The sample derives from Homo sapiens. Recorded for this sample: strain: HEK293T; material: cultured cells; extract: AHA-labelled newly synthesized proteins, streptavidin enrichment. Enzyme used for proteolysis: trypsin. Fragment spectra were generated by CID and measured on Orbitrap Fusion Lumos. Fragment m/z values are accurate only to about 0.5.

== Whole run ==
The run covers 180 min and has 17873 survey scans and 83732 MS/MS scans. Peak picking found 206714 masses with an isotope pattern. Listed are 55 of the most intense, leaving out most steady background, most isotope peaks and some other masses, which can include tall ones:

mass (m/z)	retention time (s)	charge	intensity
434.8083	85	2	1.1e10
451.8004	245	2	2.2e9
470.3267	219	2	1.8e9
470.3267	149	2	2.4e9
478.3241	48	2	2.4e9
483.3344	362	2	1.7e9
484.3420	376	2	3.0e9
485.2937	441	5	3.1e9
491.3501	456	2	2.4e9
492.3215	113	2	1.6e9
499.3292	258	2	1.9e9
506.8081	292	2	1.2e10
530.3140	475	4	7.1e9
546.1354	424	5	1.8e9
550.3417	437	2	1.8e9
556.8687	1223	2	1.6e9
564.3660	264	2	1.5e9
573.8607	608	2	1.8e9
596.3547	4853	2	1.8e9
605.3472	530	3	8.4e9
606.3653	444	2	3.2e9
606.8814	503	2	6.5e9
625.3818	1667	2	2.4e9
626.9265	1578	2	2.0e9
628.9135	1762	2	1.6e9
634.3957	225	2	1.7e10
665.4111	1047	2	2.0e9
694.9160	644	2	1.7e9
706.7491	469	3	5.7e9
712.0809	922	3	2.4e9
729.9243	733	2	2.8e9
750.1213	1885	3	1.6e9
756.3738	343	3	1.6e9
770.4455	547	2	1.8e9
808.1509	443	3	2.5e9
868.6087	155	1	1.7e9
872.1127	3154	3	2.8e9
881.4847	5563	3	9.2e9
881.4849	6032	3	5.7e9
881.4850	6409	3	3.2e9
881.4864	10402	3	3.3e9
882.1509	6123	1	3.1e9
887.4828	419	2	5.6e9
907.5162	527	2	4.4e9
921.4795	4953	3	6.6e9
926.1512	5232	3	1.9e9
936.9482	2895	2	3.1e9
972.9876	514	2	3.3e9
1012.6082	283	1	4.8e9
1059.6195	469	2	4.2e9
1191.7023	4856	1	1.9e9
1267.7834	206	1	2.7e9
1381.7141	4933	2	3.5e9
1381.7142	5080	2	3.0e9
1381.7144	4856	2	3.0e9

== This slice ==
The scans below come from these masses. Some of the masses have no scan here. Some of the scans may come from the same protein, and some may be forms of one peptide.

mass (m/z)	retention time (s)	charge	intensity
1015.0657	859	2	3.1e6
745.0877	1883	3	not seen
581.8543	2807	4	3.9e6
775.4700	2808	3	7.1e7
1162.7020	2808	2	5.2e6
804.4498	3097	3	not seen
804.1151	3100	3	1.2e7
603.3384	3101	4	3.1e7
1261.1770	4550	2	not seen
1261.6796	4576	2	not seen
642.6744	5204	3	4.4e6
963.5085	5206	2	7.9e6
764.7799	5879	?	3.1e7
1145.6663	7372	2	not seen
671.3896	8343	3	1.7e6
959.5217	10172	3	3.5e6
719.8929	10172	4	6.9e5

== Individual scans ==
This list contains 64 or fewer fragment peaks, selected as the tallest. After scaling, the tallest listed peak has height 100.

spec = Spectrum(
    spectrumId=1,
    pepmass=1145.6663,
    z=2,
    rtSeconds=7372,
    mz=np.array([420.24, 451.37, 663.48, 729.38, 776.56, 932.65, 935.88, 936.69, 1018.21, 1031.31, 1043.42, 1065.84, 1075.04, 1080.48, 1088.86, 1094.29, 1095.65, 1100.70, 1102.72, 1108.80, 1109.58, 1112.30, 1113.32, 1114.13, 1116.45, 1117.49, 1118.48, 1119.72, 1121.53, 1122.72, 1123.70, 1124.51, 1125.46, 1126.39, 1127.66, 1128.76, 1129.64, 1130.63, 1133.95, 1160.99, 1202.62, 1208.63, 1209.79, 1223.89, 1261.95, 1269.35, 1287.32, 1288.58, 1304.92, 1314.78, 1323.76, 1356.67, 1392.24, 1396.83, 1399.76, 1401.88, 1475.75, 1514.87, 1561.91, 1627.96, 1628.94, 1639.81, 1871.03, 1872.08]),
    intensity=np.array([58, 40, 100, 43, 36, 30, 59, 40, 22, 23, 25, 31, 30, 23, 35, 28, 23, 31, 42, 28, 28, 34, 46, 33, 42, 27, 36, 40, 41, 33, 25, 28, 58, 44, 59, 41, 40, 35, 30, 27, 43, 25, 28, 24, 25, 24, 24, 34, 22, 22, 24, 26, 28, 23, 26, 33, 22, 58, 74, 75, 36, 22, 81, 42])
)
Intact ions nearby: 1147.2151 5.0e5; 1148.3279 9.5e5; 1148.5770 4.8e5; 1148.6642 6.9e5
Assignments:
- 451.37: y1
- 663.48: y3
- 776.56: y4
- 1202.62: y8
- 1561.91: y11
- 1871.03: y14
- 420.24: b1
- 729.38: b4
- 1288.58: b9
- 1401.88: b10
- 1514.87: b11
- 1627.96: b12
- 1628.94: b12+i
- 1872.08: y14+i
Matches:
1. [TMTpro]-DPPDPYVSLLLLPDK[TMTpro], probability 99%
Protein: Extended synaptotagmin-1 (ESYT1, Q9BSJ8)

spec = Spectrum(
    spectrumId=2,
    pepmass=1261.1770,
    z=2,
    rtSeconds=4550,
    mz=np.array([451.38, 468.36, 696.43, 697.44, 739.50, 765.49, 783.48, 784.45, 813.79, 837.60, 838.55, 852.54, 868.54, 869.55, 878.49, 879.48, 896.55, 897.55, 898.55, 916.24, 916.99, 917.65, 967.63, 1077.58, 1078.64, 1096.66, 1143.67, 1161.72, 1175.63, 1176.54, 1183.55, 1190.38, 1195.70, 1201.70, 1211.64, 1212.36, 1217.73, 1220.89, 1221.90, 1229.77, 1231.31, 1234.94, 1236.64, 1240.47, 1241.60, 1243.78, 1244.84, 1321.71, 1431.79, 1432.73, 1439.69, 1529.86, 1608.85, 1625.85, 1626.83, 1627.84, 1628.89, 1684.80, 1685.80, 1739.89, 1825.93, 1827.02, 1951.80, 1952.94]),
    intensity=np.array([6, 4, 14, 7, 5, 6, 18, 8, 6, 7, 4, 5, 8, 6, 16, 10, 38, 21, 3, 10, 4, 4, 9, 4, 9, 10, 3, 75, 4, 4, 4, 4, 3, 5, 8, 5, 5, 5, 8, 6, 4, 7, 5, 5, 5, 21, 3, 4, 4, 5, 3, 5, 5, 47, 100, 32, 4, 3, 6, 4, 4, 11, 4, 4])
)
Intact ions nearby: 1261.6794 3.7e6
Assignments:
- 451.38: y1
- 837.60: y5
- 1431.79: y10
- 1625.85: y12
- 1825.93: y14
- 468.36: b1
- 696.43: b3
- 783.48: b4
- 896.55: b5
- 1684.80: b12
- 1229.77: y8-NH3
- 1608.85: y12-NH3
- 765.49: b4-H2O
- 878.49: b5-H2O
- 868.54: a5
- 697.44: b3+i
- 784.45: b4+i
- 838.55: y5+i
- 879.48: b5-H2O+i
- 897.55: b5+i
Matches:
1. [TMTpro]-YLDSIPPGQYMDSSLVK[TMTpro], probability 90%
Protein: Cyclin-dependent kinase 1 (CDK1, P06493)

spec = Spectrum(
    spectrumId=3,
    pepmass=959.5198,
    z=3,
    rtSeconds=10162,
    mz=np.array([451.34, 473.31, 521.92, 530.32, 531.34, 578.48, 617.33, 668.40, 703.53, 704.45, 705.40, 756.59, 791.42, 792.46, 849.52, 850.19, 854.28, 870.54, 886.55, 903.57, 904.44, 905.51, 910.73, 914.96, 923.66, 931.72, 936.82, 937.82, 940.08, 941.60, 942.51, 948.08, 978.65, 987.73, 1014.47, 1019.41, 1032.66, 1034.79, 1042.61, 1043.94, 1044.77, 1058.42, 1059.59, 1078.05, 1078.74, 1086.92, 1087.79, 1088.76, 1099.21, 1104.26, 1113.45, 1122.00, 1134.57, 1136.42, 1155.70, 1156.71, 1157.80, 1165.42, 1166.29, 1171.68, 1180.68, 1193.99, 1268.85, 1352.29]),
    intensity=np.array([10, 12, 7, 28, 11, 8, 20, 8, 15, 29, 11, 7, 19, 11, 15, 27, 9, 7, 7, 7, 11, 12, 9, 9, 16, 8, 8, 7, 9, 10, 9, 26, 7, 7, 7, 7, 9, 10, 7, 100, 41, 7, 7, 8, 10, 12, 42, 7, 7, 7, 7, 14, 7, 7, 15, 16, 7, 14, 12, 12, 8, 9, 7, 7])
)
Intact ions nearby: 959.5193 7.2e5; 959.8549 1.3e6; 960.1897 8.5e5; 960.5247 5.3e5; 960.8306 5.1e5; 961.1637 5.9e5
Assignments:
- 473.31: y4
- 530.32: y5
- 617.33: y6
- 704.45: y7
- 791.42: y8
- 904.44: y9
- 1032.66: y10
- 1087.79: y19^2
- 703.53: b4
- 1042.61: b7
- 1155.70: b8
- 1268.85: b9
- 756.59: b11^2
- 849.52: b12^2
- 1043.94: b15^2
- 886.55: y9-H2O
- 1014.47: y10-H2O
- 1034.79: b15-H2O^2
- 1165.42: b18-H2O^2 or y21-NH3^2
- 705.40: y7+i
- 792.46: y8+i
Matches:
1. [TMTpro]-LLTAPELILDQWFQLSSSGPNSR, probability 99%
Protein: Extended synaptotagmin-1 (ESYT1, Q9BSJ8)

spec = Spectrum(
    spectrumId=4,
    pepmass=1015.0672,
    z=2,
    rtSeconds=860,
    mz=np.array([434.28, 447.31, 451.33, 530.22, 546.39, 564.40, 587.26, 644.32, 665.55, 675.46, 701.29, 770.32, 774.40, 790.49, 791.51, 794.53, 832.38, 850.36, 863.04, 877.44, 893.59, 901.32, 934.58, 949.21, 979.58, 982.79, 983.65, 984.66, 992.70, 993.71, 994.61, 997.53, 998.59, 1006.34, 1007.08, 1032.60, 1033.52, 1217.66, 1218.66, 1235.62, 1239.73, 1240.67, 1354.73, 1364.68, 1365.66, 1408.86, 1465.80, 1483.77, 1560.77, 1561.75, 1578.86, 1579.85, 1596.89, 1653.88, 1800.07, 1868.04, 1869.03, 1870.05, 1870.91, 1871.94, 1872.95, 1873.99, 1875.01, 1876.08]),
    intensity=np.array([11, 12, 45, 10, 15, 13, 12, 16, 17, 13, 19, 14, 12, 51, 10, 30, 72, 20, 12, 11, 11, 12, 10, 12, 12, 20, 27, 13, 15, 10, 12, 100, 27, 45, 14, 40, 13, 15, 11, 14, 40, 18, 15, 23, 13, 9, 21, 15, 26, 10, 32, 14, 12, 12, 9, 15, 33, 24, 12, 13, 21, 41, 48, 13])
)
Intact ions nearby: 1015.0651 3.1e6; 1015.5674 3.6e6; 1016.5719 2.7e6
Assignments:
- 451.33: y1
- 564.40: y2
- 665.55: y3
- 794.53: y4
- 893.59: y5
- 994.61: y6
- 1239.73: y9
- 1354.73: y10
- 1483.77: y11
- 1653.88: y13
- 447.31: b2
- 546.39: b3
- 675.46: b4
- 790.49: b5
- 877.44: b6
- 934.58: b7
- 1235.62: b10
- 1364.68: b11
- 1465.80: b12
- 1578.86: b13
- 434.28: y1-NH3
- 1217.66: b10-H2O
- 1560.77: b13-H2O
- 1006.34: parent-H2O^2
- 791.51: b5+i
- 1218.66: b10-H2O+i
- 1240.67: y9+i
- 1365.66: b11+i
- 1561.75: b13-H2O+i
- 1579.85: b13+i
Matches:
1. [TMTpro]-AAVEDSGTTVETIK[TMTpro], probability 99%
Protein: E3 ubiquitin-protein ligase BRE1A (RNF20, Q5VTR2)

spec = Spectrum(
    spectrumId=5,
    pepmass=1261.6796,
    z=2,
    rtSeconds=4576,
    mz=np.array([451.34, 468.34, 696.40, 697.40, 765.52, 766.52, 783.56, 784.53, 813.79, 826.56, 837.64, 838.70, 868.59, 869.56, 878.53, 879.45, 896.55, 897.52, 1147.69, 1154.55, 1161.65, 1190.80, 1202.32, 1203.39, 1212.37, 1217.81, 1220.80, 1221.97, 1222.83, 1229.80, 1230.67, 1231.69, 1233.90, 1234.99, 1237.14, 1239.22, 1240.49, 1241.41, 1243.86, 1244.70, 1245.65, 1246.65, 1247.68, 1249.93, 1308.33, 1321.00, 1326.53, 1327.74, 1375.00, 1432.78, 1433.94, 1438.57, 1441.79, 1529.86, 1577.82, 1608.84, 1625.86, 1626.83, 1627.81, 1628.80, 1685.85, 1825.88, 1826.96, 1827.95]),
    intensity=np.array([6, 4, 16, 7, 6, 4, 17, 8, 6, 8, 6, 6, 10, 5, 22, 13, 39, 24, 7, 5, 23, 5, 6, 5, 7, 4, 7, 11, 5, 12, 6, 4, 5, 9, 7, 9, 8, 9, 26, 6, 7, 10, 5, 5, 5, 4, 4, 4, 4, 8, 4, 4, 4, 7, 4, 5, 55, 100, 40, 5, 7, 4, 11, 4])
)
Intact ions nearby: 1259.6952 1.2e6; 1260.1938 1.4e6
Assignments:
- 451.34: y1
- 837.64: y5
- 1246.65: y8
- 1432.78: y10
- 1529.86: y11
- 1626.83: y12
- 1826.96: y14
- 468.34: b1
- 696.40: b3
- 783.56: b4
- 896.55: b5
- 1147.69: b8
- 1685.85: b12
- 1608.84: y12-H2O
- 878.53: b5-H2O
- 868.59: a5
- 697.40: b3+i
- 784.53: b4+i
- 879.45: b5-H2O+i
- 897.52: b5+i
- 1247.68: y8+i
- 1433.94: y10+i
- 1627.81: y12+i
- 1827.95: y14+i
Matches:
1. [TMTpro]-YLDSIPPGQ[Deamidated]YMDSSLVK[TMTpro], probability 50%
2. [TMTpro]-YLDSIPPGQYMDSSLVK[TMTpro] as its M+1 isotope, probability 40%
Protein: Cyclin-dependent kinase 1 (CDK1, P06493)

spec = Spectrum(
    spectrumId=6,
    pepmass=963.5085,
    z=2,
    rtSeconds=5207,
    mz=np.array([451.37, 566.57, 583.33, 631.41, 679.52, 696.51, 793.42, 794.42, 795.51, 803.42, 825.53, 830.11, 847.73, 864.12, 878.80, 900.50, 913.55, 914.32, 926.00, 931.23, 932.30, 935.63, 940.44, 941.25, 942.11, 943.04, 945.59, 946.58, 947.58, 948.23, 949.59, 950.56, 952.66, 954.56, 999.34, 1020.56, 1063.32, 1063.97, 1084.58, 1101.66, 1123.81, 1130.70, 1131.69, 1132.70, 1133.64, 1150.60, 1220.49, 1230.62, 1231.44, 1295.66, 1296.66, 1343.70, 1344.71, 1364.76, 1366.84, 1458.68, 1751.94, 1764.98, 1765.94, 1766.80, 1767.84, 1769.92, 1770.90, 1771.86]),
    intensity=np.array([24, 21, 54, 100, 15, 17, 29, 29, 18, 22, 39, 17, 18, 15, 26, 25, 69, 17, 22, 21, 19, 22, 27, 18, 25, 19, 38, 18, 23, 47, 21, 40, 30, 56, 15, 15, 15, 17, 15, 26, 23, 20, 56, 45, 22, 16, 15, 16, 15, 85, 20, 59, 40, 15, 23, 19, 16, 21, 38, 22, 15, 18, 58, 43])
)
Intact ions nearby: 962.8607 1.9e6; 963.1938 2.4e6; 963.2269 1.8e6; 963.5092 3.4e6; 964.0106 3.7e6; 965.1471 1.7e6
Assignments:
- 631.41: y5
- 803.42: y7
- 1101.66: y10
- 1230.62: y11
- 1343.70: y12
- 1458.68: y13
- 583.33: b2
- 696.51: b3
- 825.53: b4
- 1295.66: b9
- 1751.94: b13
- 1084.58: y10-NH3
- 935.63: b5-H2O
- 954.56: parent-H2O^2
- 1231.44: y11+i
- 1296.66: b9+i
- 1344.71: y12+i
Matches:
1. [TMTpro]-YDLEQGLGDLLTER, probability 99%
Protein: E3 ubiquitin-protein ligase BRE1A (RNF20, Q5VTR2)

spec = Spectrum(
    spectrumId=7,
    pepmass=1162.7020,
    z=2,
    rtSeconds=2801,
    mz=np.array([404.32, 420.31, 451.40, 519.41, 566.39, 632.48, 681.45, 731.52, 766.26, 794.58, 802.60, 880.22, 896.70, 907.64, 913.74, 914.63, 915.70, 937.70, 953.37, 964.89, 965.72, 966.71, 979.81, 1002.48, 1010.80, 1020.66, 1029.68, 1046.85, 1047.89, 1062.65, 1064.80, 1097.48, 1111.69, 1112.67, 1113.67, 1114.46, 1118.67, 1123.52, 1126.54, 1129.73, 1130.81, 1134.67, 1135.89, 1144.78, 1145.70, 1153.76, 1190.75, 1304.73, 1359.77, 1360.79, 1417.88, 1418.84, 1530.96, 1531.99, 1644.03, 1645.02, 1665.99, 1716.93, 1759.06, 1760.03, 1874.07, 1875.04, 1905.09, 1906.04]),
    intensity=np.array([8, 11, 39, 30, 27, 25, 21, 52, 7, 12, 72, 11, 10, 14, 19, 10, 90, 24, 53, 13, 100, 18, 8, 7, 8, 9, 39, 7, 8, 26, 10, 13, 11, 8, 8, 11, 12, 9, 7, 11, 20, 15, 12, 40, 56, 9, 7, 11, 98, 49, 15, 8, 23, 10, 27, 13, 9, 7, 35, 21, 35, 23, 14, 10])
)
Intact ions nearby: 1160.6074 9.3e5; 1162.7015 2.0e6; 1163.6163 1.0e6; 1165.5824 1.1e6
Assignments:
- 451.40: y1
- 566.39: y2
- 681.45: y3
- 794.58: y4
- 907.64: y5
- 1020.66: y6
- 1134.67: y7
- 1359.77: y9
- 896.70: y10^2
- 1905.09: y11
- 953.37: y11^2
- 420.31: b1
- 965.72: b3
- 1062.65: b4
- 1190.75: b5
- 1304.73: b6
- 1417.88: b7
- 1530.96: b8
- 766.26: b8^2
- 1644.03: b9
- 1759.06: b10
- 880.22: b10^2
- 1874.07: b11
- 1002.48: y6-H2O
- 937.70: a3 or b11^2
- 1153.76: parent-H2O^2
- 966.71: b3+i
- 1360.79: y9+i
- 1418.84: b7+i
- 1531.99: b8+i
- 1645.02: b9+i
- 1760.03: b10+i
- 1875.04: b11+i
- 1906.04: y11+i
Matches:
1. [TMTpro]-DLK[TMTpro]PQNLLIDDK[TMTpro], probability 99%
Protein: Cyclin-dependent kinase 1 (CDK1, P06493)

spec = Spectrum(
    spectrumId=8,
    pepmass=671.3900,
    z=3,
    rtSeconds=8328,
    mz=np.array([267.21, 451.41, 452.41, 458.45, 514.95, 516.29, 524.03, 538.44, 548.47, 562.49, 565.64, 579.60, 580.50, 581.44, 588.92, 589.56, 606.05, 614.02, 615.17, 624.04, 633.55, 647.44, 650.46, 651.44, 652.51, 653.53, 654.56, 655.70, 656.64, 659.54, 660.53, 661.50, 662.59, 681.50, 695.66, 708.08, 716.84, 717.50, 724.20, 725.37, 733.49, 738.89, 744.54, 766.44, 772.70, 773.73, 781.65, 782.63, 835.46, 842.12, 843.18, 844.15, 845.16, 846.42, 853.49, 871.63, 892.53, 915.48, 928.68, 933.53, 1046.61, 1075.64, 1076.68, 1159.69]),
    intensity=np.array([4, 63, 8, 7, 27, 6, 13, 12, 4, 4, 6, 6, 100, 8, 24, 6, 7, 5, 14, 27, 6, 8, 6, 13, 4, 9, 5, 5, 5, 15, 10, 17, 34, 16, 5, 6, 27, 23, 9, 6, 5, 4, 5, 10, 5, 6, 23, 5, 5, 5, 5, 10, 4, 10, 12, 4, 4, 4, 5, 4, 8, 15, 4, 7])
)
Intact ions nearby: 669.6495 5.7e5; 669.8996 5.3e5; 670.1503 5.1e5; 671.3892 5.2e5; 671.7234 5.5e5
Assignments:
- 451.41: y1
- 651.44: y3
- 766.44: y4
- 853.49: y5
- 846.42: b4
- 933.53: b5
- 1046.61: b6
- 524.03: b6^2
- 1159.69: b7
- 624.04: b8^2
- 681.50: b9^2
- 716.84: b10^2
- 781.65: b11^2
- 835.46: y5-H2O
- 915.48: b5-H2O
- 514.95: b6-H2O^2
- 615.17: b8-H2O^2
- 580.50: b7^2 or y2
- 452.41: y1+i
- 652.51: y3+i
Matches:
1. [TMTpro]-LEWLSLLSDAEK[TMTpro], probability 99%
Protein: Extended synaptotagmin-1 (ESYT1, Q9BSJ8)

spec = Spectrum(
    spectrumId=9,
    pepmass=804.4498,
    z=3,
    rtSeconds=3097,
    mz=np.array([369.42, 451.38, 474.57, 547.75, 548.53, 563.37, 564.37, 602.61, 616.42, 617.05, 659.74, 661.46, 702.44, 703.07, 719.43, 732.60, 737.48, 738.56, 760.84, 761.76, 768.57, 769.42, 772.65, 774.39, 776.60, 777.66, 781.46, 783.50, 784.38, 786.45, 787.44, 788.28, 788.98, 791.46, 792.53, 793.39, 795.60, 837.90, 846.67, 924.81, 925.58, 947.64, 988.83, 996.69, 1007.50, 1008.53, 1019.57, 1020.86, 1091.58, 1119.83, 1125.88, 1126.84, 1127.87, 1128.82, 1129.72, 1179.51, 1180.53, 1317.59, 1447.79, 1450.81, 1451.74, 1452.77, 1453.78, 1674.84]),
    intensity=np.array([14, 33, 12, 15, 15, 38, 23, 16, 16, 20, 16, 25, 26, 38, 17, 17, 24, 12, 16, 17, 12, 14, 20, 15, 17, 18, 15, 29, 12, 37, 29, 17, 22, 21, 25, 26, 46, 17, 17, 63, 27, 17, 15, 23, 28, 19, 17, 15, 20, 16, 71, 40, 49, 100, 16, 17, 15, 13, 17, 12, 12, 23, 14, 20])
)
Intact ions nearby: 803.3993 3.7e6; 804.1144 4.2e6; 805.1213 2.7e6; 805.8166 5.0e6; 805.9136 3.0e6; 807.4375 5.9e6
Assignments:
- 792.53: y6
- 1317.59: y11
- 1674.84: y14
- 837.90: y14^2
- 737.48: b1
- 369.42: b1^2
- 947.64: b3
- 474.57: b3^2
- 616.42: b5^2
- 702.44: b7^2
- 924.81: b11^2
- 661.46: y5-H2O
- 774.39: y6-H2O
- 659.74: y11^2 or b12^3
- 738.56: b1+i
Matches:
1. [TMTpro]-K[TMTpro]PLFHGDSEIDQ[Deamidated]LFR, probability 55%
2. [TMTpro]-K[TMTpro]PLFHGDSEIDQLFR as its M+1 isotope, probability 35%
Protein: Cyclin-dependent kinase 1 (CDK1, P06493)

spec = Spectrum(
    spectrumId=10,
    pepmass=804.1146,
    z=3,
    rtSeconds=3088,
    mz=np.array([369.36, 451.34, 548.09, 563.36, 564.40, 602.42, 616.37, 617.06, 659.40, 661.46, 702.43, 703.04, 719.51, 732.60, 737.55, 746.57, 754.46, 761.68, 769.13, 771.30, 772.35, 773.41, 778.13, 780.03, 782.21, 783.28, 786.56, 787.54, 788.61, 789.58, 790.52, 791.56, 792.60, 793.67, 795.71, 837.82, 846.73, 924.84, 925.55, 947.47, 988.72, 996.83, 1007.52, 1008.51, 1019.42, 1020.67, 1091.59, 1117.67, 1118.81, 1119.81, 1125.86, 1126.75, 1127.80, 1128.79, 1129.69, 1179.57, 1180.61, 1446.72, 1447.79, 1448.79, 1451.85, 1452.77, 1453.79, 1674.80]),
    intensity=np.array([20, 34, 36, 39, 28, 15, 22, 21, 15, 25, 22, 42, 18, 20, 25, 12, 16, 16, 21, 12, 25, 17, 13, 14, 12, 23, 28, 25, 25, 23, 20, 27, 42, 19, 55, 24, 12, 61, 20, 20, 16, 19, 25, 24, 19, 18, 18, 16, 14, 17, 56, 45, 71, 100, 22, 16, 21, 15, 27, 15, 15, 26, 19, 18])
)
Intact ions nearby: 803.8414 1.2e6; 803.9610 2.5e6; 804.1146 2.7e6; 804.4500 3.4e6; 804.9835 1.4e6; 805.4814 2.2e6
Assignments:
- 563.36: y4
- 791.56: y6
- 1007.52: y8
- 1179.57: y10
- 732.60: y12^2
- 837.82: y14^2
- 737.55: b1
- 369.36: b1^2
- 548.09: b4^2
- 616.37: b5^2
- 702.43: b7^2
- 924.84: b11^2
- 988.72: b12^2
- 1446.72: y12-NH3
- 780.03: y13-H2O^2
Matches:
1. [TMTpro]-K[TMTpro]PLFHGDSEIDQLFR, probability 99%
Protein: Cyclin-dependent kinase 1 (CDK1, P06493)

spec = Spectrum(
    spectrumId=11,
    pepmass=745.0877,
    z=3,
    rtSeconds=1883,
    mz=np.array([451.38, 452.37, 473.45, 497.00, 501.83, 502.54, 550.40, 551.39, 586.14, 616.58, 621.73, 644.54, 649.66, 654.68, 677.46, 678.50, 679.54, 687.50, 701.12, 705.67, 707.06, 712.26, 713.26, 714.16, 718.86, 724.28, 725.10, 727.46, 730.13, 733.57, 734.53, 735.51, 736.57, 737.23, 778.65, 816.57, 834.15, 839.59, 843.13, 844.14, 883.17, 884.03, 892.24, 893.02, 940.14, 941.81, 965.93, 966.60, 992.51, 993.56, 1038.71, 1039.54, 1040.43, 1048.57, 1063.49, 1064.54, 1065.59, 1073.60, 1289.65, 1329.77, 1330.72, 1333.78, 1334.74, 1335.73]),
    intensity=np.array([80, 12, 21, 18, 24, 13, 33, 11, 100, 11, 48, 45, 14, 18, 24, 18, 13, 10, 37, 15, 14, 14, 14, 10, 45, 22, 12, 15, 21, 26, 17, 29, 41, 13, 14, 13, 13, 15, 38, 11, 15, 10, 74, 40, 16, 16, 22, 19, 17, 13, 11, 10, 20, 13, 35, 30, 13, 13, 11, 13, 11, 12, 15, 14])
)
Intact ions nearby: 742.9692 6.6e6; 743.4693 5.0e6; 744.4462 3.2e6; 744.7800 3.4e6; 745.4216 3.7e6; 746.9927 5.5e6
Assignments:
- 451.38: y1
- 550.40: y2
- 678.50: y3
- 735.51: y4
- 473.45: y6^2
- 501.83: y7^2
- 1073.60: y8
- 586.14: y9^2
- 621.73: y10^2
- 941.81: y16^2
- 992.51: b9
- 497.00: b9^2
- 1063.49: b10
- 616.58: b12^2
- 778.65: b16^2
- 883.17: b18-H2O^2 or y15-H2O^2
- 892.24: y15^2 or b18^2
- 452.37: y1+i
- 551.39: y2+i
- 993.56: b9+i
Matches:
1. LTHVDSPLEAPAGPLGQVK[TMTpro], probability 99%
Protein: Extended synaptotagmin-1 (ESYT1, Q9BSJ8)

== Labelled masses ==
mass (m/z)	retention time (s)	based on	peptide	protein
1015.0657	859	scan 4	[TMTpro]-AAVEDSGTTVETIK[TMTpro]	RNF20
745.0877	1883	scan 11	LTHVDSPLEAPAGPLGQVK[TMTpro]	ESYT1
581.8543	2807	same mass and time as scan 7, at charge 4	[TMTpro]-DLK[TMTpro]PQNLLIDDK[TMTpro]	CDK1
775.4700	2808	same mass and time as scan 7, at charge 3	[TMTpro]-DLK[TMTpro]PQNLLIDDK[TMTpro]	CDK1
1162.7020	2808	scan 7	[TMTpro]-DLK[TMTpro]PQNLLIDDK[TMTpro]	CDK1
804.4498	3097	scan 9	[TMTpro]-K[TMTpro]PLFHGDSEIDQ[Deamidated]LFR (uncertain)	CDK1
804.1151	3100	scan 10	[TMTpro]-K[TMTpro]PLFHGDSEIDQLFR	CDK1
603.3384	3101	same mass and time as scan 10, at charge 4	[TMTpro]-K[TMTpro]PLFHGDSEIDQLFR	CDK1
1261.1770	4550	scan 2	[TMTpro]-YLDSIPPGQYMDSSLVK[TMTpro]	CDK1
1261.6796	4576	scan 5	[TMTpro]-YLDSIPPGQ[Deamidated]YMDSSLVK[TMTpro] (uncertain)	CDK1
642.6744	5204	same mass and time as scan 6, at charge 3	[TMTpro]-YDLEQGLGDLLTER	RNF20
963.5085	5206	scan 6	[TMTpro]-YDLEQGLGDLLTER	RNF20
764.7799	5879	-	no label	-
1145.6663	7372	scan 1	[TMTpro]-DPPDPYVSLLLLPDK[TMTpro]	ESYT1
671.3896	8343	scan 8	[TMTpro]-LEWLSLLSDAEK[TMTpro]	ESYT1
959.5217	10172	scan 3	[TMTpro]-LLTAPELILDQWFQLSSSGPNSR	ESYT1
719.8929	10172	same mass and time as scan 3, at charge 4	[TMTpro]-LLTAPELILDQWFQLSSSGPNSR	ESYT1

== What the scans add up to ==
- Scans 1, 3, 8 and 11: 4 peptides of Extended synaptotagmin-1 (ESYT1, Q9BSJ8). These scans cover residues 446-457, 564-586, 958-976 and 1004-1018 of its 1104 residues.
- Scans 2, 5, 7, 9 and 10: 3 peptides of Cyclin-dependent kinase 1 (CDK1, P06493). These scans cover residues 90-106, 128-139 and 201-215 of its 297 residues.
- Scans 4 and 6: 2 peptides of E3 ubiquitin-protein ligase BRE1A (RNF20, Q5VTR2). These scans cover residues 23-36 and 111-124 of its 975 residues.